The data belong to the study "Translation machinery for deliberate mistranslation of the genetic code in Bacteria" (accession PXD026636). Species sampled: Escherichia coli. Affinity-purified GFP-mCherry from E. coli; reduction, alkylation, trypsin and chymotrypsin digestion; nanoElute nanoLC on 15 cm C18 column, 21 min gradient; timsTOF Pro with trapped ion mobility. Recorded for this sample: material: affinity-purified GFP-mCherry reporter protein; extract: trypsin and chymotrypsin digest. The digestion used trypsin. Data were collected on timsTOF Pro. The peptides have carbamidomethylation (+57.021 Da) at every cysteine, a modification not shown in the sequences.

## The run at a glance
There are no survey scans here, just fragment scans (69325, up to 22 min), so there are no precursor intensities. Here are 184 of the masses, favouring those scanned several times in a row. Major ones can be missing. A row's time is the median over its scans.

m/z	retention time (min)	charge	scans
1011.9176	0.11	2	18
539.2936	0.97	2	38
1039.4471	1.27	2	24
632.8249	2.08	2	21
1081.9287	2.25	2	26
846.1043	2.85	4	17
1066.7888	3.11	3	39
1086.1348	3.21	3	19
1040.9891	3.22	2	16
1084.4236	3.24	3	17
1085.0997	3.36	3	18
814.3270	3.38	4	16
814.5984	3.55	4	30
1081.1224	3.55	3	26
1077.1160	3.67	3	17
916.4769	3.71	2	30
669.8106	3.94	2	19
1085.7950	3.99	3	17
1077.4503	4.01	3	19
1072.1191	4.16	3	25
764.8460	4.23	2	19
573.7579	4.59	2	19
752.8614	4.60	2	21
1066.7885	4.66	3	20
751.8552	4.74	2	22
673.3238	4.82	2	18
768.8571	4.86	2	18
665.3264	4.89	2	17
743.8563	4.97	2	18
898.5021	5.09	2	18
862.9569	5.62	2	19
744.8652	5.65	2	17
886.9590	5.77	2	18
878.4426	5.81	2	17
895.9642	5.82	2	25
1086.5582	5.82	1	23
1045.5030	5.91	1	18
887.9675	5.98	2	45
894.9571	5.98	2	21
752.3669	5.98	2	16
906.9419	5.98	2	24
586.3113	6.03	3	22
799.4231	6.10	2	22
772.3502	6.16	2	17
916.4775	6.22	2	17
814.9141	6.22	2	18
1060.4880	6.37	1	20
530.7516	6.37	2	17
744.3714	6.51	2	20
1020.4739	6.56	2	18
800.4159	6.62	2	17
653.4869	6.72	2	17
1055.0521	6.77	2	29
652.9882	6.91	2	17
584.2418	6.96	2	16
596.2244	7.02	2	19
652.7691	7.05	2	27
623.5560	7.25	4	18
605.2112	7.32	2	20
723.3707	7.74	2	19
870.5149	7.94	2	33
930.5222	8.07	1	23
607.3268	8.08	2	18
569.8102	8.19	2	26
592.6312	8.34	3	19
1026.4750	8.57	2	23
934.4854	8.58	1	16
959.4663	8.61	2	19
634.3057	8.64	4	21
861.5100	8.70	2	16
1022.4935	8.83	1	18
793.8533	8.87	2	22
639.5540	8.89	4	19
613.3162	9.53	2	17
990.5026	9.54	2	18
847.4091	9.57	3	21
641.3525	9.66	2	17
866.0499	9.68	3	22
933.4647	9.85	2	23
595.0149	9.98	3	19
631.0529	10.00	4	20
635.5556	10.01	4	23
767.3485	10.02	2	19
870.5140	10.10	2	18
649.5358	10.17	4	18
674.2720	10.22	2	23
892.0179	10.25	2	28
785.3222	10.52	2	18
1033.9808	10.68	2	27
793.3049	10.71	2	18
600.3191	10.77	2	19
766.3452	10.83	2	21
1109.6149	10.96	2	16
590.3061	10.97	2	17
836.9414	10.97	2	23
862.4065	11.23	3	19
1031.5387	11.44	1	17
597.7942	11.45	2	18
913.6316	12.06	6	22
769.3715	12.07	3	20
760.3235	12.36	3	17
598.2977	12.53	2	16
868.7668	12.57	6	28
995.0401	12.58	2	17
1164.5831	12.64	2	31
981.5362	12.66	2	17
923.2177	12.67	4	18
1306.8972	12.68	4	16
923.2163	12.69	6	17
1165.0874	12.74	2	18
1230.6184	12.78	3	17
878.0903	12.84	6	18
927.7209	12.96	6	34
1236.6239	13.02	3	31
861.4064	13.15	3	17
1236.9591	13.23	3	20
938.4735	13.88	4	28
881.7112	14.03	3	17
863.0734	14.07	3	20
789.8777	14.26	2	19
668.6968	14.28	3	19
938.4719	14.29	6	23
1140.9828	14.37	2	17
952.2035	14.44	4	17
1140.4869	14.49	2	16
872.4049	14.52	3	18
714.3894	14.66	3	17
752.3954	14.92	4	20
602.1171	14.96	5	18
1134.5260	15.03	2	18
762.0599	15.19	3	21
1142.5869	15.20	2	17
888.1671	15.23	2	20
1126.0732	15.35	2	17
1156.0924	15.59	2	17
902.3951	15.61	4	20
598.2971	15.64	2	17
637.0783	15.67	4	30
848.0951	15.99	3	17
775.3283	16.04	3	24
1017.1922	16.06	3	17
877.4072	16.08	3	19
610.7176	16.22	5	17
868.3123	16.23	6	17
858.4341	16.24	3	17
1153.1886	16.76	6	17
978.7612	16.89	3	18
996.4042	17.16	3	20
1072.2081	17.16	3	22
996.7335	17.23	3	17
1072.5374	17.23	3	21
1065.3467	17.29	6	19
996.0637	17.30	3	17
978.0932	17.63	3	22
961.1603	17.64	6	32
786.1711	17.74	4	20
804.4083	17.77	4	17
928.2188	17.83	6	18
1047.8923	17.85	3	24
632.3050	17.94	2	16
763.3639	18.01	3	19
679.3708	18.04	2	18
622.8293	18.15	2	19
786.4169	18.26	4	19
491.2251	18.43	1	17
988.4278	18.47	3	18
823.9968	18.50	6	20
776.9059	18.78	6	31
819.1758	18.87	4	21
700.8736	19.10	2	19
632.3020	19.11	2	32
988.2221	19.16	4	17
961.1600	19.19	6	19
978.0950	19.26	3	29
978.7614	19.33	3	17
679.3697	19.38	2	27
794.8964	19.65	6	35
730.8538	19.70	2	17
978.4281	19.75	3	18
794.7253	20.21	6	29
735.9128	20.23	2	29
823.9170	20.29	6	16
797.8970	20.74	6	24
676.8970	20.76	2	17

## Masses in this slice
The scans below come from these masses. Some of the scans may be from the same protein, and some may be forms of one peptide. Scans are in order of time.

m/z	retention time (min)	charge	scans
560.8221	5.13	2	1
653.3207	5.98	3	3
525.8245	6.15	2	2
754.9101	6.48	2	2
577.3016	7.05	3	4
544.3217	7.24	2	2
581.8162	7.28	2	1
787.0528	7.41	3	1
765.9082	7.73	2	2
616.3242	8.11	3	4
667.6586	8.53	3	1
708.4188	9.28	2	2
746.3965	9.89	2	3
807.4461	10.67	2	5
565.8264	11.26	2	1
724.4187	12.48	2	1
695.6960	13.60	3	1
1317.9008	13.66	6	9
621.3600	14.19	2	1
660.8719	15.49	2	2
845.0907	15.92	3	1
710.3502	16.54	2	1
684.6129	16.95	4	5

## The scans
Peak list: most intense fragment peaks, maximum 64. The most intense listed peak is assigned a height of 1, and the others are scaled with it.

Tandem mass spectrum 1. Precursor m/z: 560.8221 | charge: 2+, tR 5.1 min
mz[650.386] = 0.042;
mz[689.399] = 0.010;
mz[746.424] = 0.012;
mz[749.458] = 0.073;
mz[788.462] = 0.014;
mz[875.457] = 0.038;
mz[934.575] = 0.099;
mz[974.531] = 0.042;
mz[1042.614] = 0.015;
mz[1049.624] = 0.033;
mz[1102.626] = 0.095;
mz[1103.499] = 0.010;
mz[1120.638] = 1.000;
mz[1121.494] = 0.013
Best match: ADGKVKFEVK - 99%
Source protein: Large ribosomal subunit protein bL27 (rpmA, P0A7M0)
Fragment annotation:
mz[650.386] = 0.042 [y5];
mz[689.399] = 0.010 [none];
mz[746.424] = 0.012 [b7];
mz[749.458] = 0.073 [y6];
mz[788.462] = 0.014 [none];
mz[875.457] = 0.038 [b8];
mz[934.575] = 0.099 [y8];
mz[974.531] = 0.042 [b9];
mz[1042.614] = 0.015 [none];
mz[1049.624] = 0.033 [none];
mz[1102.626] = 0.095 [none];
mz[1103.499] = 0.010 [none];
mz[1120.638] = 1.000 [parent];
mz[1121.494] = 0.013 [none]

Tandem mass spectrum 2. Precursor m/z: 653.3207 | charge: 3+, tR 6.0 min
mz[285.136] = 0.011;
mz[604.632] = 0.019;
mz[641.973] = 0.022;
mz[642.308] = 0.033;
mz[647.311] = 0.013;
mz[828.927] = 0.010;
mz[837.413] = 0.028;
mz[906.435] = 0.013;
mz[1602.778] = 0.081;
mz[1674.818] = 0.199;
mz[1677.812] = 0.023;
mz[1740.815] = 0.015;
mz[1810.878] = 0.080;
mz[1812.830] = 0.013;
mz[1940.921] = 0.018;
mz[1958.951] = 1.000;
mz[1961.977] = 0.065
Best match: FHAGANVGCGRDHTLFAK - 90%
Source protein: Large ribosomal subunit protein bL27 (rpmA, P0A7M0)
Fragment annotation:
mz[285.136] = 0.011 [b2];
mz[604.632] = 0.019 [none];
mz[641.973] = 0.022 [none];
mz[642.308] = 0.033 [none];
mz[647.311] = 0.013 [parent-H2O^3+];
mz[828.927] = 0.010 [none];
mz[837.413] = 0.028 [y16^2+];
mz[906.435] = 0.013 [b17^2+];
mz[1602.778] = 0.081 [y15];
mz[1674.818] = 0.199 [none];
mz[1677.812] = 0.023 [none];
mz[1740.815] = 0.015 [b16];
mz[1810.878] = 0.080 [y17];
mz[1812.830] = 0.013 [none];
mz[1940.921] = 0.018 [none];
mz[1958.951] = 1.000 [none];
mz[1961.977] = 0.065 [none]

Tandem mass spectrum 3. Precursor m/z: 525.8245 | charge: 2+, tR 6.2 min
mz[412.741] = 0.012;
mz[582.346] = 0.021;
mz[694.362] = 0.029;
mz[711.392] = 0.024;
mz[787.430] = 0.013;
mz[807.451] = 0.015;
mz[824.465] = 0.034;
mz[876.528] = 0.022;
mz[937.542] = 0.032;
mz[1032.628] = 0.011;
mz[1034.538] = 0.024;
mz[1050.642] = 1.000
Best match: ILIEGPPRR - 99%
Source protein: 2-oxoadipate dioxygenase/decarboxylase (ydcJ, P76097)
Fragment annotation:
mz[412.741] = 0.012 [y7^2+];
mz[582.346] = 0.021 [y5];
mz[694.362] = 0.029 [y6-NH3];
mz[711.392] = 0.024 [y6];
mz[787.430] = 0.013 [none];
mz[807.451] = 0.015 [y7-NH3];
mz[824.465] = 0.034 [y7];
mz[876.528] = 0.022 [b8];
mz[937.542] = 0.032 [y8];
mz[1032.628] = 0.011 [none];
mz[1034.538] = 0.024 [none];
mz[1050.642] = 1.000 [parent]

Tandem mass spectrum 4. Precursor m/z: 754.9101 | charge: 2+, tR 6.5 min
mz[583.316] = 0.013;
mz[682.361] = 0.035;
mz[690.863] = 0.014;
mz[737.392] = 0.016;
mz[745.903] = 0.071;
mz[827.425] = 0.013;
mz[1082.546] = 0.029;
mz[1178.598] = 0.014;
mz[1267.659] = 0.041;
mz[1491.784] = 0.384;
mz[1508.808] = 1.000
Best match: QLGKDVADVHDIAK - 90%
Source protein: Flavodoxin 1 (fldA, P61951)
Fragment annotation:
mz[583.316] = 0.013 [y5];
mz[682.361] = 0.035 [y13-NH3^2+];
mz[690.863] = 0.014 [none];
mz[737.392] = 0.016 [none];
mz[745.903] = 0.071 [parent-H2O^2+];
mz[827.425] = 0.013 [b8];
mz[1082.546] = 0.029 [y10];
mz[1178.598] = 0.014 [none];
mz[1267.659] = 0.041 [y12];
mz[1491.784] = 0.384 [none];
mz[1508.808] = 1.000 [parent]

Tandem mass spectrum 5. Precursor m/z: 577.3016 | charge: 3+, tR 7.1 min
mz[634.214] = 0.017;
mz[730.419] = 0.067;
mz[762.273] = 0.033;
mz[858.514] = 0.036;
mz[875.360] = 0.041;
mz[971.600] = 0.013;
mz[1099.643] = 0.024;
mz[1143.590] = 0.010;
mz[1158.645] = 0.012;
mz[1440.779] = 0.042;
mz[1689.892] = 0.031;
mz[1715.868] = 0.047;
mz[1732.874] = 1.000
Best match: no reliable match

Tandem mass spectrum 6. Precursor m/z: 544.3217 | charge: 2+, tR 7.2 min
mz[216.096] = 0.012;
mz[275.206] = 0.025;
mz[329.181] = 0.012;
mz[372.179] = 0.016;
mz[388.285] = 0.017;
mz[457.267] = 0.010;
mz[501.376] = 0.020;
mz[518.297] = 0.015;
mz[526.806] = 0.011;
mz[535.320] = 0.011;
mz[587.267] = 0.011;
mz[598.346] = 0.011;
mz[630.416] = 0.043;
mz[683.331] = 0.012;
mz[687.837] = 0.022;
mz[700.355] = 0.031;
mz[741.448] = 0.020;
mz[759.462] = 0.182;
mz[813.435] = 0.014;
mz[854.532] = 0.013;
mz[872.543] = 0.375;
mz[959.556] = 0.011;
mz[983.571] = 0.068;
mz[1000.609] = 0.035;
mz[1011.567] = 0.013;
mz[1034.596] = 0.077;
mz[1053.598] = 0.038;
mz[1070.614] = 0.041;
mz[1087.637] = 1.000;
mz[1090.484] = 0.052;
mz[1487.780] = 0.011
Best match: SQLEEIIKK - 99%
Source protein: Universal stress protein F (uspF, P0A4P7)
Fragment annotation:
mz[216.096] = 0.012 [b2];
mz[275.206] = 0.025 [y2];
mz[329.181] = 0.012 [b3];
mz[372.179] = 0.016 [int LEE];
mz[388.285] = 0.017 [y3];
mz[457.267] = 0.010 [none];
mz[501.376] = 0.020 [y4];
mz[518.297] = 0.015 [none];
mz[526.806] = 0.011 [none];
mz[535.320] = 0.011 [parent-H2O^2+];
mz[587.267] = 0.011 [b5];
mz[598.346] = 0.011 [none];
mz[630.416] = 0.043 [y5];
mz[683.331] = 0.012 [b6-NH3];
mz[687.837] = 0.022 [none];
mz[700.355] = 0.031 [b6];
mz[741.448] = 0.020 [y6-H2O];
mz[759.462] = 0.182 [y6];
mz[813.435] = 0.014 [b7];
mz[854.532] = 0.013 [y7-H2O];
mz[872.543] = 0.375 [y7];
mz[959.556] = 0.011 [none];
mz[983.571] = 0.068 [y8-NH3];
mz[1000.609] = 0.035 [y8];
mz[1011.567] = 0.013 [none];
mz[1034.596] = 0.077 [none];
mz[1053.598] = 0.038 [none];
mz[1070.614] = 0.041 [none];
mz[1087.637] = 1.000 [parent];
mz[1090.484] = 0.052 [none];
mz[1487.780] = 0.011 [none]

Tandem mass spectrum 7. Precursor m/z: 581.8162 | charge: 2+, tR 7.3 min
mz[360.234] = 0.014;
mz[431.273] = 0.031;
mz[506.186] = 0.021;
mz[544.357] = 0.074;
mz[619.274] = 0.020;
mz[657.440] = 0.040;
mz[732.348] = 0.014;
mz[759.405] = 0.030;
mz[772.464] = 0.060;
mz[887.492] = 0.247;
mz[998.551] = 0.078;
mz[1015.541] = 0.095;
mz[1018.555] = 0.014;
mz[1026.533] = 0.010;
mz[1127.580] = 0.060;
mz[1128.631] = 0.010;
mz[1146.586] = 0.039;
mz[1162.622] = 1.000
Best match: FQDDILAGRK - 99%
Source protein: N(4)-acetylcytidine amidohydrolase (yqfB, P67604)
Fragment annotation:
mz[360.234] = 0.014 [y3];
mz[431.273] = 0.031 [y4];
mz[506.186] = 0.021 [b4];
mz[544.357] = 0.074 [y5];
mz[619.274] = 0.020 [b5];
mz[657.440] = 0.040 [y6];
mz[732.348] = 0.014 [b6];
mz[759.405] = 0.030 [none];
mz[772.464] = 0.060 [y7];
mz[887.492] = 0.247 [y8];
mz[998.551] = 0.078 [none];
mz[1015.541] = 0.095 [y9];
mz[1018.555] = 0.014 [none];
mz[1026.533] = 0.010 [none];
mz[1127.580] = 0.060 [none];
mz[1128.631] = 0.010 [none];
mz[1146.586] = 0.039 [none];
mz[1162.622] = 1.000 [parent]

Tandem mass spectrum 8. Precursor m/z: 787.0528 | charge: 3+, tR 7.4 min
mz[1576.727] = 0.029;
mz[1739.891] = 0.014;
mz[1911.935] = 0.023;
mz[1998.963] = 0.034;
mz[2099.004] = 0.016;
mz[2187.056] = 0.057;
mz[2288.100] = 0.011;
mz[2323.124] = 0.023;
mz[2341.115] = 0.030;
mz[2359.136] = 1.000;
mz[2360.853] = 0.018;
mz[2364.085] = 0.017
Best match: ATSTSGDTLFQKHEGFKDAYR - 90%
Source protein: Long-chain fatty acid transport protein (fadL, Q8XCN6)
Fragment annotation:
mz[1576.727] = 0.029 [none];
mz[1739.891] = 0.014 [y14];
mz[1911.935] = 0.023 [y16];
mz[1998.963] = 0.034 [y17];
mz[2099.004] = 0.016 [none];
mz[2187.056] = 0.057 [y19];
mz[2288.100] = 0.011 [y20];
mz[2323.124] = 0.023 [none];
mz[2341.115] = 0.030 [none];
mz[2359.136] = 1.000 [parent];
mz[2360.853] = 0.018 [none];
mz[2364.085] = 0.017 [none]

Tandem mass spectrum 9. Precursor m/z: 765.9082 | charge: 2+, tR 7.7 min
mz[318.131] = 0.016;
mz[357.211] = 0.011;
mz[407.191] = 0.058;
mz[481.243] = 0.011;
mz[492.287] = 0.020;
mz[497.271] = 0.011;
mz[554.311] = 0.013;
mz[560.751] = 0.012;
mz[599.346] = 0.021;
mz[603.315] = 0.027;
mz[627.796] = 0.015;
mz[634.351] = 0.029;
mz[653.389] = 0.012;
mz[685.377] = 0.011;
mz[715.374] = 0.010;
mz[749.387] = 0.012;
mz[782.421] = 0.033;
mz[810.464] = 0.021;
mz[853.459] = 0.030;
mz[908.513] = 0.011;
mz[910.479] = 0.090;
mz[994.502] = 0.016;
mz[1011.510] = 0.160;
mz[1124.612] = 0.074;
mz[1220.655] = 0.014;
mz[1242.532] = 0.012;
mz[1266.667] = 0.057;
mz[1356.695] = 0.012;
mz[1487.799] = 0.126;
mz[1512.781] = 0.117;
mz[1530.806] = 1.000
Best match: YTAAITGAEGK(carb)IHR - 85% or another sequence or form - 15%
Source protein: Small ribosomal subunit protein bS6 (rpsF, P0A4D1)
Fragment annotation:
mz[318.131] = 0.016 [none];
mz[357.211] = 0.011 [int TAAI];
mz[407.191] = 0.058 [b4];
mz[481.243] = 0.011 [none];
mz[492.287] = 0.020 [none];
mz[497.271] = 0.011 [y9-H2O^2+];
mz[554.311] = 0.013 [none];
mz[560.751] = 0.012 [none];
mz[599.346] = 0.021 [none];
mz[603.315] = 0.027 [b6-H2O];
mz[627.796] = 0.015 [none];
mz[634.351] = 0.029 [none];
mz[653.389] = 0.012 [y5];
mz[685.377] = 0.011 [none];
mz[715.374] = 0.010 [none];
mz[749.387] = 0.012 [b8];
mz[782.421] = 0.033 [y6];
mz[810.464] = 0.021 [none];
mz[853.459] = 0.030 [y7];
mz[908.513] = 0.011 [none];
mz[910.479] = 0.090 [y8];
mz[994.502] = 0.016 [y9-NH3];
mz[1011.510] = 0.160 [none];
mz[1124.612] = 0.074 [y10];
mz[1220.655] = 0.014 [none];
mz[1242.532] = 0.012 [none];
mz[1266.667] = 0.057 [y12];
mz[1356.695] = 0.012 [b13];
mz[1487.799] = 0.126 [none];
mz[1512.781] = 0.117 [none];
mz[1530.806] = 1.000 [none]

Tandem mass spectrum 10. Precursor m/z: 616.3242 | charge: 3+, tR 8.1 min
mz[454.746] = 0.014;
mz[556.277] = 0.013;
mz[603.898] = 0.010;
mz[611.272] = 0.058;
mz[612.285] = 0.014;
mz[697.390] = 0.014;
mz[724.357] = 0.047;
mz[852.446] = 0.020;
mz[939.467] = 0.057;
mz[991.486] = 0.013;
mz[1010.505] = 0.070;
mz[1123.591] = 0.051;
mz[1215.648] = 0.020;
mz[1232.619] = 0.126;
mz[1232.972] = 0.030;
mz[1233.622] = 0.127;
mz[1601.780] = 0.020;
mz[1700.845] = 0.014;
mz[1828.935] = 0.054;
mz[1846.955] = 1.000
Best match: RAMHDIIASDTFDKVK - 90%
Source protein: Periplasmic chaperone Spy (spy, P77754)
Fragment annotation:
mz[454.746] = 0.014 [b8^2+];
mz[556.277] = 0.013 [none];
mz[603.898] = 0.010 [none];
mz[611.272] = 0.058 [b5];
mz[612.285] = 0.014 [none];
mz[697.390] = 0.014 [none];
mz[724.357] = 0.047 [b6];
mz[852.446] = 0.020 [y7];
mz[939.467] = 0.057 [y8];
mz[991.486] = 0.013 [none];
mz[1010.505] = 0.070 [y9];
mz[1123.591] = 0.051 [y10];
mz[1215.648] = 0.020 [none];
mz[1232.619] = 0.126 [none];
mz[1232.972] = 0.030 [none];
mz[1233.622] = 0.127 [none];
mz[1601.780] = 0.020 [b14];
mz[1700.845] = 0.014 [b15];
mz[1828.935] = 0.054 [none];
mz[1846.955] = 1.000 [parent]

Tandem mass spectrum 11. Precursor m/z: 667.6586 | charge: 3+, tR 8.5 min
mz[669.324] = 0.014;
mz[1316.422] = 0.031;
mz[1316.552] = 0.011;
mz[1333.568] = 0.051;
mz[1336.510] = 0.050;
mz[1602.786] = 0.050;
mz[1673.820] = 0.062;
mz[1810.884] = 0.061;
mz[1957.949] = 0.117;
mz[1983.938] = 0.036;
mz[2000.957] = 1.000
Best match: (carb)-FHAGANVGCGRDHTLFAK - 40% or another sequence or form - 60%
Source protein: Large ribosomal subunit protein bL27 (rpmA, P0A7M0), if the peptide is right
Fragment annotation:
mz[669.324] = 0.014 [none];
mz[1316.422] = 0.031 [none];
mz[1316.552] = 0.011 [none];
mz[1333.568] = 0.051 [none];
mz[1336.510] = 0.050 [none];
mz[1602.786] = 0.050 [y15];
mz[1673.820] = 0.062 [y16];
mz[1810.884] = 0.061 [y17];
mz[1957.949] = 0.117 [none];
mz[1983.938] = 0.036 [none];
mz[2000.957] = 1.000 [parent]

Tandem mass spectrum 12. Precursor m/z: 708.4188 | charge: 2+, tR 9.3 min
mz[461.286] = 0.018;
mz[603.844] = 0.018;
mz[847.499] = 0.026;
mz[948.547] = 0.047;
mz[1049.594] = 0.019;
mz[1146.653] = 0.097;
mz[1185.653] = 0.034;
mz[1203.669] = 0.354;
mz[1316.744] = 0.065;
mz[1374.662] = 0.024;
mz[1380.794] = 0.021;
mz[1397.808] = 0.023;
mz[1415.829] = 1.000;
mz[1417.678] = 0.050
Best match: VLGPTTTTLAWKK - 99%
Source protein: Ribosomal RNA large subunit methyltransferase G (rlmG, Q8XAK8)
Fragment annotation:
mz[461.286] = 0.018 [y3];
mz[603.844] = 0.018 [none];
mz[847.499] = 0.026 [y7];
mz[948.547] = 0.047 [y8];
mz[1049.594] = 0.019 [y9];
mz[1146.653] = 0.097 [y10];
mz[1185.653] = 0.034 [y11-H2O];
mz[1203.669] = 0.354 [y11];
mz[1316.744] = 0.065 [y12];
mz[1374.662] = 0.024 [none];
mz[1380.794] = 0.021 [none];
mz[1397.808] = 0.023 [none];
mz[1415.829] = 1.000 [none];
mz[1417.678] = 0.050 [none]

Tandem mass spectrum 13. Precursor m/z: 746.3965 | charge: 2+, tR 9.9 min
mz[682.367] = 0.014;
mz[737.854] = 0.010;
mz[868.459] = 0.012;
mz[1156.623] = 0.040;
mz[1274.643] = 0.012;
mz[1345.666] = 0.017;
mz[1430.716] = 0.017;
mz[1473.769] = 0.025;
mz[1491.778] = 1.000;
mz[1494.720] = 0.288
Best match: (pyro)-QLGKDVADVHDIAK - 60% or another sequence or form - 40%
Source protein: Flavodoxin 1 (fldA, P61951), if the peptide is right
Fragment annotation:
mz[682.367] = 0.014 [y13-NH3^2+];
mz[737.854] = 0.010 [none];
mz[868.459] = 0.012 [y8];
mz[1156.623] = 0.040 [none];
mz[1274.643] = 0.012 [b12];
mz[1345.666] = 0.017 [b13];
mz[1430.716] = 0.017 [none];
mz[1473.769] = 0.025 [none];
mz[1491.778] = 1.000 [parent];
mz[1494.720] = 0.288 [none]

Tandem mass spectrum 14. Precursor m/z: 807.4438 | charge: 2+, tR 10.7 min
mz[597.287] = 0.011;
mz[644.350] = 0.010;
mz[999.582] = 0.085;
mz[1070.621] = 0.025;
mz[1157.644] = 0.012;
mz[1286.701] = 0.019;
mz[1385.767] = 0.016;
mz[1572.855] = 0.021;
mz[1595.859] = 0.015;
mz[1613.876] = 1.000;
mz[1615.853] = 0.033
Best match: DLVESAPAALKEGVSK - 90%
Source protein: Large ribosomal subunit protein bL12 (rplL, P0A7K4)
Fragment annotation:
mz[597.287] = 0.011 [b6-H2O];
mz[644.350] = 0.010 [none];
mz[999.582] = 0.085 [y10];
mz[1070.621] = 0.025 [y11];
mz[1157.644] = 0.012 [y12];
mz[1286.701] = 0.019 [y13];
mz[1385.767] = 0.016 [y14];
mz[1572.855] = 0.021 [none];
mz[1595.859] = 0.015 [none];
mz[1613.876] = 1.000 [parent];
mz[1615.853] = 0.033 [none]

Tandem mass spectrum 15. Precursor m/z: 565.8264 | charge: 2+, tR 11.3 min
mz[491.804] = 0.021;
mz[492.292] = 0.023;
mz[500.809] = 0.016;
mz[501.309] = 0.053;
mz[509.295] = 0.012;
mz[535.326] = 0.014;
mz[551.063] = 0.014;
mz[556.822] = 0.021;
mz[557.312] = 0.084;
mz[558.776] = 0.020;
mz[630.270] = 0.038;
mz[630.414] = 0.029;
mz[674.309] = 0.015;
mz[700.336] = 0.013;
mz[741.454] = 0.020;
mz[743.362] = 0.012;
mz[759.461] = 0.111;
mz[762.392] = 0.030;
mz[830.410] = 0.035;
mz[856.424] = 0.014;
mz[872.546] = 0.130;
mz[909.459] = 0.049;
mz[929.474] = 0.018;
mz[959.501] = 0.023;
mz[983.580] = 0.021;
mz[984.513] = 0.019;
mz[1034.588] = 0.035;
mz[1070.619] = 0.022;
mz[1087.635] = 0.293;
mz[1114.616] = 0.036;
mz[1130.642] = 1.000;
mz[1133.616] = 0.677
Against scan 6, the neutral mass is about 43.01 Da heavier. Recurring here: scan 6's y5, y6 and y7. Moved by the same mass: that scan's b5 to 630.27, b6 to 743.36.
Best match: (carb)-SQLEEIIKK - 90%
Source protein: Universal stress protein F (uspF, P0A4P7)
Fragment annotation:
mz[491.804] = 0.021 [y8-H2O^2+];
mz[492.292] = 0.023 [y8-NH3^2+];
mz[500.809] = 0.016 [y8^2+];
mz[501.309] = 0.053 [none];
mz[509.295] = 0.012 [none];
mz[535.326] = 0.014 [none];
mz[551.063] = 0.014 [none];
mz[556.822] = 0.021 [parent-H2O^2+];
mz[557.312] = 0.084 [parent-NH3^2+];
mz[558.776] = 0.020 [none];
mz[630.270] = 0.038 [b5];
mz[630.414] = 0.029 [y5];
mz[674.309] = 0.015 [none];
mz[700.336] = 0.013 [none];
mz[741.454] = 0.020 [y6-H2O];
mz[743.362] = 0.012 [b6];
mz[759.461] = 0.111 [y6];
mz[762.392] = 0.030 [none];
mz[830.410] = 0.035 [none];
mz[856.424] = 0.014 [b7];
mz[872.546] = 0.130 [y7];
mz[909.459] = 0.049 [none];
mz[929.474] = 0.018 [none];
mz[959.501] = 0.023 [none];
mz[983.580] = 0.021 [y8-NH3];
mz[984.513] = 0.019 [none];
mz[1034.588] = 0.035 [none];
mz[1070.619] = 0.022 [none];
mz[1087.635] = 0.293 [none];
mz[1114.616] = 0.036 [none];
mz[1130.642] = 1.000 [parent];
mz[1133.616] = 0.677 [none]

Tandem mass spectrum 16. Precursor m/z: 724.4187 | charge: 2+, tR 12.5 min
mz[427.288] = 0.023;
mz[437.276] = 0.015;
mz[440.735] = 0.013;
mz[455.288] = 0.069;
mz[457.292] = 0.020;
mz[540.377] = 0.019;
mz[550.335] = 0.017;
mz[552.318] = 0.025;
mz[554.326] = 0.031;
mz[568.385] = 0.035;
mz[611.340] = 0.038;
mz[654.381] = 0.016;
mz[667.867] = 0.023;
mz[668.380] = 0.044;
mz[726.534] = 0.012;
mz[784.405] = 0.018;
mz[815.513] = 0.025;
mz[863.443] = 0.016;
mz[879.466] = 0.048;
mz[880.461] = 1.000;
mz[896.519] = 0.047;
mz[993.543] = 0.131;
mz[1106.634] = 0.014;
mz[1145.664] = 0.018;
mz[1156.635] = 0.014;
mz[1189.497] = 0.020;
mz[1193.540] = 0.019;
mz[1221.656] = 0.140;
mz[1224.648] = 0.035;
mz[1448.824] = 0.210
Best match: ILDIIPETLHQR - 99%
Source protein: Fructose-1,6-bisphosphatase class 1 (fbp, Q8XCF0)
Fragment annotation:
mz[427.288] = 0.023 [none];
mz[437.276] = 0.015 [b4-H2O];
mz[440.735] = 0.013 [y7^2+];
mz[455.288] = 0.069 [b4];
mz[457.292] = 0.020 [none];
mz[540.377] = 0.019 [none];
mz[550.335] = 0.017 [none];
mz[552.318] = 0.025 [none];
mz[554.326] = 0.031 [none];
mz[568.385] = 0.035 [none];
mz[611.340] = 0.038 [y10^2+];
mz[654.381] = 0.016 [y5];
mz[667.867] = 0.023 [y11^2+];
mz[668.380] = 0.044 [none];
mz[726.534] = 0.012 [none];
mz[784.405] = 0.018 [none];
mz[815.513] = 0.025 [none];
mz[863.443] = 0.016 [y7-NH3];
mz[879.466] = 0.048 [none];
mz[880.461] = 1.000 [y7];
mz[896.519] = 0.047 [none];
mz[993.543] = 0.131 [y8];
mz[1106.634] = 0.014 [y9];
mz[1145.664] = 0.018 [b10];
mz[1156.635] = 0.014 [none];
mz[1189.497] = 0.020 [none];
mz[1193.540] = 0.019 [none];
mz[1221.656] = 0.140 [y10];
mz[1224.648] = 0.035 [none];
mz[1448.824] = 0.210 [none]

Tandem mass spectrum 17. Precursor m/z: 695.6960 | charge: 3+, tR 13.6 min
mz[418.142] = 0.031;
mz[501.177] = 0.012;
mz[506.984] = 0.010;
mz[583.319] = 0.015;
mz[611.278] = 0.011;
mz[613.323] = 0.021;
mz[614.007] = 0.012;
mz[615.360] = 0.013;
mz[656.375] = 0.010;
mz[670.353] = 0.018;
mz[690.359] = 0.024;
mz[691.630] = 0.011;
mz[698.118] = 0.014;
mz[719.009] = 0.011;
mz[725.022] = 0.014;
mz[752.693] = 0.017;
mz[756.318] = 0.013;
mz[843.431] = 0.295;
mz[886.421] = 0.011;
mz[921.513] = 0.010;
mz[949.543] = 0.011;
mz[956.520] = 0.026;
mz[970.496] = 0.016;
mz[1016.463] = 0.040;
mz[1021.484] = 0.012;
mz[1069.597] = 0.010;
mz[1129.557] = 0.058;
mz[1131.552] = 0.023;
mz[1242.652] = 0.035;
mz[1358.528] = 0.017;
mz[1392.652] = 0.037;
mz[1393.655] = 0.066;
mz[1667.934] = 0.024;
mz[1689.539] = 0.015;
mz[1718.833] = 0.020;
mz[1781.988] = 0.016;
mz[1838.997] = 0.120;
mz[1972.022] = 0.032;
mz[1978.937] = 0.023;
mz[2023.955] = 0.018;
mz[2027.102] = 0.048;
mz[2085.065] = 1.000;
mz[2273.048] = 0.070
Best match: DMGNVEKIELLPYHELGK - 99%
Source protein: Pyruvate formate-lyase 1-activating enzyme (pflA, P0A9N6)
Fragment annotation:
mz[418.142] = 0.031 [b4];
mz[501.177] = 0.012 [none];
mz[506.984] = 0.010 [none];
mz[583.319] = 0.015 [y5];
mz[611.278] = 0.011 [none];
mz[613.323] = 0.021 [none];
mz[614.007] = 0.012 [none];
mz[615.360] = 0.013 [none];
mz[656.375] = 0.010 [y11^2+];
mz[670.353] = 0.018 [b12^2+];
mz[690.359] = 0.024 [none];
mz[691.630] = 0.011 [none];
mz[698.118] = 0.014 [none];
mz[719.009] = 0.011 [none];
mz[725.022] = 0.014 [none];
mz[752.693] = 0.017 [none];
mz[756.318] = 0.013 [none];
mz[843.431] = 0.295 [y7];
mz[886.421] = 0.011 [none];
mz[921.513] = 0.010 [none];
mz[949.543] = 0.011 [none];
mz[956.520] = 0.026 [y8];
mz[970.496] = 0.016 [none];
mz[1016.463] = 0.040 [b9];
mz[1021.484] = 0.012 [none];
mz[1069.597] = 0.010 [y9];
mz[1129.557] = 0.058 [b10];
mz[1131.552] = 0.023 [none];
mz[1242.652] = 0.035 [b11];
mz[1358.528] = 0.017 [none];
mz[1392.652] = 0.037 [none];
mz[1393.655] = 0.066 [none];
mz[1667.934] = 0.024 [y14];
mz[1689.539] = 0.015 [none];
mz[1718.833] = 0.020 [none];
mz[1781.988] = 0.016 [y15];
mz[1838.997] = 0.120 [y16];
mz[1972.022] = 0.032 [none];
mz[1978.937] = 0.023 [none];
mz[2023.955] = 0.018 [none];
mz[2027.102] = 0.048 [none];
mz[2085.065] = 1.000 [parent];
mz[2273.048] = 0.070 [none]

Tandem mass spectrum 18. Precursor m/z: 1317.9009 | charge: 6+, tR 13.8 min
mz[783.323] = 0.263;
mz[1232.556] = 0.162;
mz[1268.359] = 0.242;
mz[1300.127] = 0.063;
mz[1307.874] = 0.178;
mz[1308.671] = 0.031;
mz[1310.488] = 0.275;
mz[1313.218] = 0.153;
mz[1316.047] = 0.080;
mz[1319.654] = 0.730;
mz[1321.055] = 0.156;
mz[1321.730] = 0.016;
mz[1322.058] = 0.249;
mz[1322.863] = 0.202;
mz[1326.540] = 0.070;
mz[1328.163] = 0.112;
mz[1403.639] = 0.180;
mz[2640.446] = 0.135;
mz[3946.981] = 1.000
Best match: no reliable match

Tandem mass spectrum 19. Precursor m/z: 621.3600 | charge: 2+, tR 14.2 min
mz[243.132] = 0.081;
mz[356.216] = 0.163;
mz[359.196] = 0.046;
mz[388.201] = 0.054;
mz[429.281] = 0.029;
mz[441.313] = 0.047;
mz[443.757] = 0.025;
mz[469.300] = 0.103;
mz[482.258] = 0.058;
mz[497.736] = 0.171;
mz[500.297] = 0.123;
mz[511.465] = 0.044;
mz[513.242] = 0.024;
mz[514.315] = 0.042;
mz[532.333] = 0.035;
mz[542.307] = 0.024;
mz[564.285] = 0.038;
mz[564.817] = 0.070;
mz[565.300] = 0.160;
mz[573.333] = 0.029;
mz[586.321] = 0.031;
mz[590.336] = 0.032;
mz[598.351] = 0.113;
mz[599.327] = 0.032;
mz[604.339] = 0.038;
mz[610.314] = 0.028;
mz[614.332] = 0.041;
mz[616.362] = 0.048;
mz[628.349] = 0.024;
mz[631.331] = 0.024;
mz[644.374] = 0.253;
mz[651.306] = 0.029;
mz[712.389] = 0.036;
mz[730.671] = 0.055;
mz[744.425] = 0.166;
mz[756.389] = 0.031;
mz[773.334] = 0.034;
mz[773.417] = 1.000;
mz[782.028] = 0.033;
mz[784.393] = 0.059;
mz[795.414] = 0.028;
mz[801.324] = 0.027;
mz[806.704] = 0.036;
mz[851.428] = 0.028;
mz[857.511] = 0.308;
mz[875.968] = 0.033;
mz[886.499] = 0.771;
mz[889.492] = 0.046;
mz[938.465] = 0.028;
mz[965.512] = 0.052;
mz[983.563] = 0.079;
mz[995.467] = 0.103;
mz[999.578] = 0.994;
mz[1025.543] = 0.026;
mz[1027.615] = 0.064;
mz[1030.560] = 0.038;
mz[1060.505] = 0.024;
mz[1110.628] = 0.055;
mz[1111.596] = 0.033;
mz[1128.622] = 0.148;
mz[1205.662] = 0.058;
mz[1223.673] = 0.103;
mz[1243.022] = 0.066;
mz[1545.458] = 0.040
Best match: LELIENEILR - 99%
Source protein: 2-oxoadipate dioxygenase/decarboxylase (ydcJ, P76097)
Fragment annotation:
mz[243.132] = 0.081 [b2];
mz[356.216] = 0.163 [b3];
mz[359.196] = 0.046 [none];
mz[388.201] = 0.054 [none];
mz[429.281] = 0.029 [none];
mz[441.313] = 0.047 [none];
mz[443.757] = 0.025 [y7^2+];
mz[469.300] = 0.103 [b4];
mz[482.258] = 0.058 [none];
mz[497.736] = 0.171 [none];
mz[500.297] = 0.123 [y8^2+];
mz[511.465] = 0.044 [none];
mz[513.242] = 0.024 [none];
mz[514.315] = 0.042 [none];
mz[532.333] = 0.035 [none];
mz[542.307] = 0.024 [none];
mz[564.285] = 0.038 [none];
mz[564.817] = 0.070 [y9^2+];
mz[565.300] = 0.160 [none];
mz[573.333] = 0.029 [none];
mz[586.321] = 0.031 [none];
mz[590.336] = 0.032 [none];
mz[598.351] = 0.113 [b5];
mz[599.327] = 0.032 [none];
mz[604.339] = 0.038 [none];
mz[610.314] = 0.028 [none];
mz[614.332] = 0.041 [none];
mz[616.362] = 0.048 [none];
mz[628.349] = 0.024 [none];
mz[631.331] = 0.024 [none];
mz[644.374] = 0.253 [y5];
mz[651.306] = 0.029 [none];
mz[712.389] = 0.036 [b6];
mz[730.671] = 0.055 [none];
mz[744.425] = 0.166 [none];
mz[756.389] = 0.031 [y6-NH3];
mz[773.334] = 0.034 [none];
mz[773.417] = 1.000 [y6];
mz[782.028] = 0.033 [none];
mz[784.393] = 0.059 [none];
mz[795.414] = 0.028 [none];
mz[801.324] = 0.027 [none];
mz[806.704] = 0.036 [none];
mz[851.428] = 0.028 [none];
mz[857.511] = 0.308 [none];
mz[875.968] = 0.033 [none];
mz[886.499] = 0.771 [y7];
mz[889.492] = 0.046 [none];
mz[938.465] = 0.028 [none];
mz[965.512] = 0.052 [none];
mz[983.563] = 0.079 [none];
mz[995.467] = 0.103 [none];
mz[999.578] = 0.994 [y8];
mz[1025.543] = 0.026 [none];
mz[1027.615] = 0.064 [none];
mz[1030.560] = 0.038 [none];
mz[1060.505] = 0.024 [none];
mz[1110.628] = 0.055 [y9-H2O];
mz[1111.596] = 0.033 [y9-NH3];
mz[1128.622] = 0.148 [y9];
mz[1205.662] = 0.058 [none];
mz[1223.673] = 0.103 [none];
mz[1243.022] = 0.066 [none];
mz[1545.458] = 0.040 [none]

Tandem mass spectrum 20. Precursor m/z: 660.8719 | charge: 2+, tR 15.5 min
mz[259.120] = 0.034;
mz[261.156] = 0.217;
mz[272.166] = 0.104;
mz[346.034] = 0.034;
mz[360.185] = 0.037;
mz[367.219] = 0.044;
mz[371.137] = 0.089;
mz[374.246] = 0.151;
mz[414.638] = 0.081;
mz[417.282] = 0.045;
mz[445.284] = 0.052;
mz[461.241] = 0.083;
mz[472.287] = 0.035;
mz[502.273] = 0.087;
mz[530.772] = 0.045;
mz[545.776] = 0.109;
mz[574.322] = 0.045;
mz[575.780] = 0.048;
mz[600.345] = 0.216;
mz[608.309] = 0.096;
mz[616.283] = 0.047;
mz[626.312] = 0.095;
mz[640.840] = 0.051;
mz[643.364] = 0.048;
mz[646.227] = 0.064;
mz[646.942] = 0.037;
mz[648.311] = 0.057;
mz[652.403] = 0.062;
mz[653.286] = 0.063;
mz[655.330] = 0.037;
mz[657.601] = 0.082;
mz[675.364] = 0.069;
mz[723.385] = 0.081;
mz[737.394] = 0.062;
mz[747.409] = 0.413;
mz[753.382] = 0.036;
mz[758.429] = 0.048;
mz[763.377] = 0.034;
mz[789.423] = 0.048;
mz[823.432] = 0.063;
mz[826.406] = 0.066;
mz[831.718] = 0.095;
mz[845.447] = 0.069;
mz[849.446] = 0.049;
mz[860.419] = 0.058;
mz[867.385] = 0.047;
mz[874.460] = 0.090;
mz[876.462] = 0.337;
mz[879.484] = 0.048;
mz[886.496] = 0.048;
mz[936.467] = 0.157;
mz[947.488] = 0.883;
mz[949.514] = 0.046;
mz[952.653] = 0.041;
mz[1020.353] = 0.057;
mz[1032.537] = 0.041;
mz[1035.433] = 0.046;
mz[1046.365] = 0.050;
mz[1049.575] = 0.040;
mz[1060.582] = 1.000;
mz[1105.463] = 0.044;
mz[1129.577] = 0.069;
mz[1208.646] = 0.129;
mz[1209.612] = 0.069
Best match: VQTLAAYEAARK - 70% or another sequence or form - 30%
Source protein: Deoxyribodipyrimidine photo-lyase (phrB, P00914), if the peptide is right
Fragment annotation:
mz[259.120] = 0.034 [none];
mz[261.156] = 0.217 [none];
mz[272.166] = 0.104 [none];
mz[346.034] = 0.034 [none];
mz[360.185] = 0.037 [none];
mz[367.219] = 0.044 [none];
mz[371.137] = 0.089 [none];
mz[374.246] = 0.151 [y3];
mz[414.638] = 0.081 [none];
mz[417.282] = 0.045 [none];
mz[445.284] = 0.052 [y4];
mz[461.241] = 0.083 [none];
mz[472.287] = 0.035 [none];
mz[502.273] = 0.087 [none];
mz[530.772] = 0.045 [none];
mz[545.776] = 0.109 [none];
mz[574.322] = 0.045 [y5];
mz[575.780] = 0.048 [none];
mz[600.345] = 0.216 [none];
mz[608.309] = 0.096 [none];
mz[616.283] = 0.047 [none];
mz[626.312] = 0.095 [none];
mz[640.840] = 0.051 [none];
mz[643.364] = 0.048 [none];
mz[646.227] = 0.064 [none];
mz[646.942] = 0.037 [none];
mz[648.311] = 0.057 [none];
mz[652.403] = 0.062 [none];
mz[653.286] = 0.063 [none];
mz[655.330] = 0.037 [none];
mz[657.601] = 0.082 [none];
mz[675.364] = 0.069 [none];
mz[723.385] = 0.081 [none];
mz[737.394] = 0.062 [y6];
mz[747.409] = 0.413 [b7];
mz[753.382] = 0.036 [none];
mz[758.429] = 0.048 [none];
mz[763.377] = 0.034 [none];
mz[789.423] = 0.048 [none];
mz[823.432] = 0.063 [none];
mz[826.406] = 0.066 [none];
mz[831.718] = 0.095 [none];
mz[845.447] = 0.069 [none];
mz[849.446] = 0.049 [none];
mz[860.419] = 0.058 [none];
mz[867.385] = 0.047 [none];
mz[874.460] = 0.090 [none];
mz[876.462] = 0.337 [b8];
mz[879.484] = 0.048 [y8];
mz[886.496] = 0.048 [none];
mz[936.467] = 0.157 [none];
mz[947.488] = 0.883 [b9];
mz[949.514] = 0.046 [none];
mz[952.653] = 0.041 [none];
mz[1020.353] = 0.057 [none];
mz[1032.537] = 0.041 [none];
mz[1035.433] = 0.046 [none];
mz[1046.365] = 0.050 [none];
mz[1049.575] = 0.040 [none];
mz[1060.582] = 1.000 [none];
mz[1105.463] = 0.044 [none];
mz[1129.577] = 0.069 [none];
mz[1208.646] = 0.129 [none];
mz[1209.612] = 0.069 [none]

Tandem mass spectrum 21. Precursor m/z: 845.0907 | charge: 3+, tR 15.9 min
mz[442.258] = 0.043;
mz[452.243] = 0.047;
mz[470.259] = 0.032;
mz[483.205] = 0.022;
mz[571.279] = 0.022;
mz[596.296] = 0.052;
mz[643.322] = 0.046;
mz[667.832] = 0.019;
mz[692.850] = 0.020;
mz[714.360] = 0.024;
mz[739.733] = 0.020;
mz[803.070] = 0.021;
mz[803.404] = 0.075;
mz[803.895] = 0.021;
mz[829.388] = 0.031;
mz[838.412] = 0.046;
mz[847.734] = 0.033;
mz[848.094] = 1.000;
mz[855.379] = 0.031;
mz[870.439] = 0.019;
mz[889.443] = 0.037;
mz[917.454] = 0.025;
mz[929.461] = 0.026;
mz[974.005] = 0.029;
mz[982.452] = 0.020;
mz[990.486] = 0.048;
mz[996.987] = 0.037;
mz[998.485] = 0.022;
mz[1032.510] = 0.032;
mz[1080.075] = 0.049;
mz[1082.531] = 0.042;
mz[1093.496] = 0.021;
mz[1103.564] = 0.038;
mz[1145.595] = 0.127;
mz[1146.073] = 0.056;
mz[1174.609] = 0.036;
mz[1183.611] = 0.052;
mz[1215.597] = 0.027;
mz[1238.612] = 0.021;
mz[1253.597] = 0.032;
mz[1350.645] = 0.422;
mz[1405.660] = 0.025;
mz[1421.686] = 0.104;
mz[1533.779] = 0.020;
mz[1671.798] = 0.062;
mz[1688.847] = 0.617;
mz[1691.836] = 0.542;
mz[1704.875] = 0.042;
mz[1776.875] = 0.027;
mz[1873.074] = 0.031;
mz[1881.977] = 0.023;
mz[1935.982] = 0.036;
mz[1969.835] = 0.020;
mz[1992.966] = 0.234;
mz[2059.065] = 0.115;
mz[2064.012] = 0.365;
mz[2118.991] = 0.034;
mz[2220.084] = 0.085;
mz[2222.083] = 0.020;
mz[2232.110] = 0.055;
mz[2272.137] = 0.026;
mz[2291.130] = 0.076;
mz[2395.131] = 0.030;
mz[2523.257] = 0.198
Best match: ELAGVAGCAVAIAPPEMYIDMAKR - 90%
Source protein: Triosephosphate isomerase (tpiA, P0A860)
Fragment annotation:
mz[442.258] = 0.043 [none];
mz[452.243] = 0.047 [b5-H2O];
mz[470.259] = 0.032 [b5];
mz[483.205] = 0.022 [none];
mz[571.279] = 0.022 [none];
mz[596.296] = 0.052 [none];
mz[643.322] = 0.046 [none];
mz[667.832] = 0.019 [none];
mz[692.850] = 0.020 [none];
mz[714.360] = 0.024 [none];
mz[739.733] = 0.020 [none];
mz[803.070] = 0.021 [none];
mz[803.404] = 0.075 [y14^2+];
mz[803.895] = 0.021 [none];
mz[829.388] = 0.031 [b9];
mz[838.412] = 0.046 [none];
mz[847.734] = 0.033 [none];
mz[848.094] = 1.000 [none];
mz[855.379] = 0.031 [none];
mz[870.439] = 0.019 [none];
mz[889.443] = 0.037 [none];
mz[917.454] = 0.025 [none];
mz[929.461] = 0.026 [none];
mz[974.005] = 0.029 [none];
mz[982.452] = 0.020 [none];
mz[990.486] = 0.048 [none];
mz[996.987] = 0.037 [y18^2+];
mz[998.485] = 0.022 [none];
mz[1032.510] = 0.032 [y19^2+];
mz[1080.075] = 0.049 [none];
mz[1082.531] = 0.042 [none];
mz[1093.496] = 0.021 [none];
mz[1103.564] = 0.038 [none];
mz[1145.595] = 0.127 [none];
mz[1146.073] = 0.056 [y22^2+];
mz[1174.609] = 0.036 [none];
mz[1183.611] = 0.052 [b13];
mz[1215.597] = 0.027 [none];
mz[1238.612] = 0.021 [none];
mz[1253.597] = 0.032 [y10];
mz[1350.645] = 0.422 [y11];
mz[1405.660] = 0.025 [none];
mz[1421.686] = 0.104 [y12];
mz[1533.779] = 0.020 [none];
mz[1671.798] = 0.062 [none];
mz[1688.847] = 0.617 [none];
mz[1691.836] = 0.542 [none];
mz[1704.875] = 0.042 [y15];
mz[1776.875] = 0.027 [none];
mz[1873.074] = 0.031 [none];
mz[1881.977] = 0.023 [none];
mz[1935.982] = 0.036 [none];
mz[1969.835] = 0.020 [none];
mz[1992.966] = 0.234 [y18];
mz[2059.065] = 0.115 [none];
mz[2064.012] = 0.365 [y19];
mz[2118.991] = 0.034 [none];
mz[2220.084] = 0.085 [y21];
mz[2222.083] = 0.020 [none];
mz[2232.110] = 0.055 [none];
mz[2272.137] = 0.026 [none];
mz[2291.130] = 0.076 [y22];
mz[2395.131] = 0.030 [none];
mz[2523.257] = 0.198 [none]

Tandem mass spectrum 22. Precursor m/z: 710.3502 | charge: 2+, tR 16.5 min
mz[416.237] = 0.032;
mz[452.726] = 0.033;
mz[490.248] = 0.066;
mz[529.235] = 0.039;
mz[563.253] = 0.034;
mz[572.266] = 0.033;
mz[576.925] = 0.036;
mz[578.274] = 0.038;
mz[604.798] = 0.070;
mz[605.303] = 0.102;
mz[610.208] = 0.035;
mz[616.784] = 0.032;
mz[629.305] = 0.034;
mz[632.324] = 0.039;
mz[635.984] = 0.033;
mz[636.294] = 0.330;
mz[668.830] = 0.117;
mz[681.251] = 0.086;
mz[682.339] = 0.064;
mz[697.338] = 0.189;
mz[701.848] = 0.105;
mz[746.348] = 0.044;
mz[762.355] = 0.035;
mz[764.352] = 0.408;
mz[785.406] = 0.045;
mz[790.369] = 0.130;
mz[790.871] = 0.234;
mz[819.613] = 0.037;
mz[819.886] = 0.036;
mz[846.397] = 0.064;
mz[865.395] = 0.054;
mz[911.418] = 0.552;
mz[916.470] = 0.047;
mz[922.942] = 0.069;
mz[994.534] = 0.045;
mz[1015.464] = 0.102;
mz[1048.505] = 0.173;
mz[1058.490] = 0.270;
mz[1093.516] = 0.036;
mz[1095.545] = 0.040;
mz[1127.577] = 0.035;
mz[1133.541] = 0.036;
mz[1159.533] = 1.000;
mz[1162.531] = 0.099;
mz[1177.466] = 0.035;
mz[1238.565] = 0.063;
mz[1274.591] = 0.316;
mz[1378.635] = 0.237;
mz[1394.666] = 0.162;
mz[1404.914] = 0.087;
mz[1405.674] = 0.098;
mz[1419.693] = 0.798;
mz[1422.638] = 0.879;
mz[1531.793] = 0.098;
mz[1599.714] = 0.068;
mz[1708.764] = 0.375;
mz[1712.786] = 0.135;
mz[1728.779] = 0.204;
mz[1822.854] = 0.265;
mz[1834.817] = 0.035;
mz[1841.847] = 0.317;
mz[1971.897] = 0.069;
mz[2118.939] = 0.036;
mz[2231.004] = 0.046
Best match: FITFFQGCLMR - 99%
Source protein: Pyruvate formate-lyase 1-activating enzyme (pflA, P0A9N6)
Fragment annotation:
mz[416.237] = 0.032 [none];
mz[452.726] = 0.033 [none];
mz[490.248] = 0.066 [none];
mz[529.235] = 0.039 [none];
mz[563.253] = 0.034 [none];
mz[572.266] = 0.033 [none];
mz[576.925] = 0.036 [none];
mz[578.274] = 0.038 [none];
mz[604.798] = 0.070 [none];
mz[605.303] = 0.102 [none];
mz[610.208] = 0.035 [none];
mz[616.784] = 0.032 [none];
mz[629.305] = 0.034 [none];
mz[632.324] = 0.039 [none];
mz[635.984] = 0.033 [none];
mz[636.294] = 0.330 [y5];
mz[668.830] = 0.117 [none];
mz[681.251] = 0.086 [none];
mz[682.339] = 0.064 [none];
mz[697.338] = 0.189 [none];
mz[701.848] = 0.105 [none];
mz[746.348] = 0.044 [none];
mz[762.355] = 0.035 [none];
mz[764.352] = 0.408 [y6];
mz[785.406] = 0.045 [none];
mz[790.369] = 0.130 [none];
mz[790.871] = 0.234 [none];
mz[819.613] = 0.037 [none];
mz[819.886] = 0.036 [none];
mz[846.397] = 0.064 [none];
mz[865.395] = 0.054 [none];
mz[911.418] = 0.552 [y7];
mz[916.470] = 0.047 [none];
mz[922.942] = 0.069 [none];
mz[994.534] = 0.045 [none];
mz[1015.464] = 0.102 [none];
mz[1048.505] = 0.173 [none];
mz[1058.490] = 0.270 [y8];
mz[1093.516] = 0.036 [none];
mz[1095.545] = 0.040 [none];
mz[1127.577] = 0.035 [none];
mz[1133.541] = 0.036 [none];
mz[1159.533] = 1.000 [y9];
mz[1162.531] = 0.099 [none];
mz[1177.466] = 0.035 [none];
mz[1238.565] = 0.063 [none];
mz[1274.591] = 0.316 [none];
mz[1378.635] = 0.237 [none];
mz[1394.666] = 0.162 [none];
mz[1404.914] = 0.087 [none];
mz[1405.674] = 0.098 [none];
mz[1419.693] = 0.798 [parent];
mz[1422.638] = 0.879 [none];
mz[1531.793] = 0.098 [none];
mz[1599.714] = 0.068 [none];
mz[1708.764] = 0.375 [none];
mz[1712.786] = 0.135 [none];
mz[1728.779] = 0.204 [none];
mz[1822.854] = 0.265 [none];
mz[1834.817] = 0.035 [none];
mz[1841.847] = 0.317 [none];
mz[1971.897] = 0.069 [none];
mz[2118.939] = 0.036 [none];
mz[2231.004] = 0.046 [none]

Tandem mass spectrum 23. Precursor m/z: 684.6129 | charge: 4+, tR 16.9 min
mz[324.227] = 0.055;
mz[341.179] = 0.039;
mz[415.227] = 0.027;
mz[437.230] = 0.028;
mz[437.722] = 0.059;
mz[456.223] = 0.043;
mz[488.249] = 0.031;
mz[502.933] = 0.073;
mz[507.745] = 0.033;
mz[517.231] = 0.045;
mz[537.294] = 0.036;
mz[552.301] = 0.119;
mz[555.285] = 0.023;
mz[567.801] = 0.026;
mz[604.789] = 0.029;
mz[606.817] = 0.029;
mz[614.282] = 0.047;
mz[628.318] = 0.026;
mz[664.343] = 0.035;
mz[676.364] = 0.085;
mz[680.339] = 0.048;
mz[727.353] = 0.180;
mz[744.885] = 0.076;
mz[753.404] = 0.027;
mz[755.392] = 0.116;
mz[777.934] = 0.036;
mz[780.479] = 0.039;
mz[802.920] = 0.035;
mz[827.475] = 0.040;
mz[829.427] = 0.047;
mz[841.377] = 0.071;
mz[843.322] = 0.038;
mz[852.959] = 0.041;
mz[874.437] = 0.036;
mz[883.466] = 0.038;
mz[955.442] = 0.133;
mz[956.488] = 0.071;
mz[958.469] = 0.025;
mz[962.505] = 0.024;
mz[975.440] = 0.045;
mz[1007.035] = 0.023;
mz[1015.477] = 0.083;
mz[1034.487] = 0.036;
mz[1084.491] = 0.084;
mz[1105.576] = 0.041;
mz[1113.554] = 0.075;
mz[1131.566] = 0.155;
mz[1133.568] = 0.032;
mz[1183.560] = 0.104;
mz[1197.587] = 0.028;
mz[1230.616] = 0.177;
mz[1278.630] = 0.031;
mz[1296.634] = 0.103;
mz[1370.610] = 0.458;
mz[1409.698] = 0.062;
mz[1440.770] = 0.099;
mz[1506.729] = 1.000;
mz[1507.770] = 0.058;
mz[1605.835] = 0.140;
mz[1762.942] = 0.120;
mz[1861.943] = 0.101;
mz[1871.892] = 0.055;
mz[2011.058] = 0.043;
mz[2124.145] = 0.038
Best match: MSKGEELVTGVVPILVELDGDVNGHK - 40% or another sequence or form - 60%
Fragment annotation:
mz[324.227] = 0.055 [int PIL];
mz[341.179] = 0.039 [none];
mz[415.227] = 0.027 [none];
mz[437.230] = 0.028 [none];
mz[437.722] = 0.059 [b8^2+];
mz[456.223] = 0.043 [none];
mz[488.249] = 0.031 [b9^2+];
mz[502.933] = 0.073 [none];
mz[507.745] = 0.033 [b10-H2O^2+];
mz[517.231] = 0.045 [none];
mz[537.294] = 0.036 [none];
mz[552.301] = 0.119 [none];
mz[555.285] = 0.023 [none];
mz[567.801] = 0.026 [none];
mz[604.789] = 0.029 [none];
mz[606.817] = 0.029 [b12-H2O^2+];
mz[614.282] = 0.047 [none];
mz[628.318] = 0.026 [none];
mz[664.343] = 0.035 [b13^2+];
mz[676.364] = 0.085 [none];
mz[680.339] = 0.048 [none];
mz[727.353] = 0.180 [none];
mz[744.885] = 0.076 [y14-NH3^2+];
mz[753.404] = 0.027 [y14^2+];
mz[755.392] = 0.116 [none];
mz[777.934] = 0.036 [none];
mz[780.479] = 0.039 [none];
mz[802.920] = 0.035 [y15^2+];
mz[827.475] = 0.040 [none];
mz[829.427] = 0.047 [none];
mz[841.377] = 0.071 [y8];
mz[843.322] = 0.038 [none];
mz[852.959] = 0.041 [none];
mz[874.437] = 0.036 [b8];
mz[883.466] = 0.038 [none];
mz[955.442] = 0.133 [none];
mz[956.488] = 0.071 [none];
mz[958.469] = 0.025 [b9-NH3];
mz[962.505] = 0.024 [none];
mz[975.440] = 0.045 [none];
mz[1007.035] = 0.023 [none];
mz[1015.477] = 0.083 [b10-NH3];
mz[1034.487] = 0.036 [none];
mz[1084.491] = 0.084 [none];
mz[1105.576] = 0.041 [none];
mz[1113.554] = 0.075 [b11-H2O];
mz[1131.566] = 0.155 [b11];
mz[1133.568] = 0.032 [none];
mz[1183.560] = 0.104 [none];
mz[1197.587] = 0.028 [none];
mz[1230.616] = 0.177 [b12];
mz[1278.630] = 0.031 [y12-NH3];
mz[1296.634] = 0.103 [none];
mz[1370.610] = 0.458 [none];
mz[1409.698] = 0.062 [none];
mz[1440.770] = 0.099 [b14];
mz[1506.729] = 1.000 [none];
mz[1507.770] = 0.058 [none];
mz[1605.835] = 0.140 [none];
mz[1762.942] = 0.120 [none];
mz[1861.943] = 0.101 [none];
mz[1871.892] = 0.055 [none];
mz[2011.058] = 0.043 [none];
mz[2124.145] = 0.038 [none]

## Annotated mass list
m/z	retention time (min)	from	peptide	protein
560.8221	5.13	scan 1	ADGKVKFEVK	rpmA
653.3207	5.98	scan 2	FHAGANVGCGRDHTLFAK	rpmA
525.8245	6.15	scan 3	ILIEGPPRR	ydcJ
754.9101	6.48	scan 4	QLGKDVADVHDIAK	fldA
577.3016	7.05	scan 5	unassigned	-
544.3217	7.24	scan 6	SQLEEIIKK	uspF
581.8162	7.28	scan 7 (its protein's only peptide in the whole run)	FQDDILAGRK	yqfB (rests on one peptide)
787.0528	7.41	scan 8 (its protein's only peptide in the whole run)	ATSTSGDTLFQKHEGFKDAYR	fadL (rests on one peptide)
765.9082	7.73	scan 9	YTAAITGAEGK(carb)IHR	rpsF
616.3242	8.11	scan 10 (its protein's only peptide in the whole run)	RAMHDIIASDTFDKVK	spy (rests on one peptide)
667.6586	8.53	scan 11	(carb)-FHAGANVGCGRDHTLFAK (only a guess)	rpmA, if the peptide is right
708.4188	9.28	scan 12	VLGPTTTTLAWKK	rlmG
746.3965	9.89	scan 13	(pyro)-QLGKDVADVHDIAK (uncertain)	fldA, if the peptide is right
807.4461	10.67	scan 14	DLVESAPAALKEGVSK	rplL
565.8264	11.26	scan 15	(carb)-SQLEEIIKK	uspF
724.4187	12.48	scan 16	ILDIIPETLHQR	fbp
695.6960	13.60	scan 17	DMGNVEKIELLPYHELGK	pflA
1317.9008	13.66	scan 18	unassigned	-
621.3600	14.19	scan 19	LELIENEILR	ydcJ
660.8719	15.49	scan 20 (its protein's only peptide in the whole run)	VQTLAAYEAARK (uncertain)	phrB, if the peptide is right (rests on one peptide)
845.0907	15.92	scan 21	ELAGVAGCAVAIAPPEMYIDMAKR	tpiA
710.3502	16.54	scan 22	FITFFQGCLMR	pflA
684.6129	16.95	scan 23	MSKGEELVTGVVPILVELDGDVNGHK (only a guess)	-

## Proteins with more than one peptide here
- Scans 1 and 2: 2 peptides of Large ribosomal subunit protein bL27 (rpmA, P0A7M0). These scans cover residues 45-72 of its 85 residues. Scan 11 may belong here too.
- Scans 3 and 19: 2 peptides of 2-oxoadipate dioxygenase/decarboxylase (ydcJ, P76097). These scans cover residues 133-142 and 248-256 of its 447 residues.
- Scans 17 and 22: 2 peptides of Pyruvate formate-lyase 1-activating enzyme (pflA, P0A9N6). These scans cover residues 23-33 and 190-207 of its 246 residues.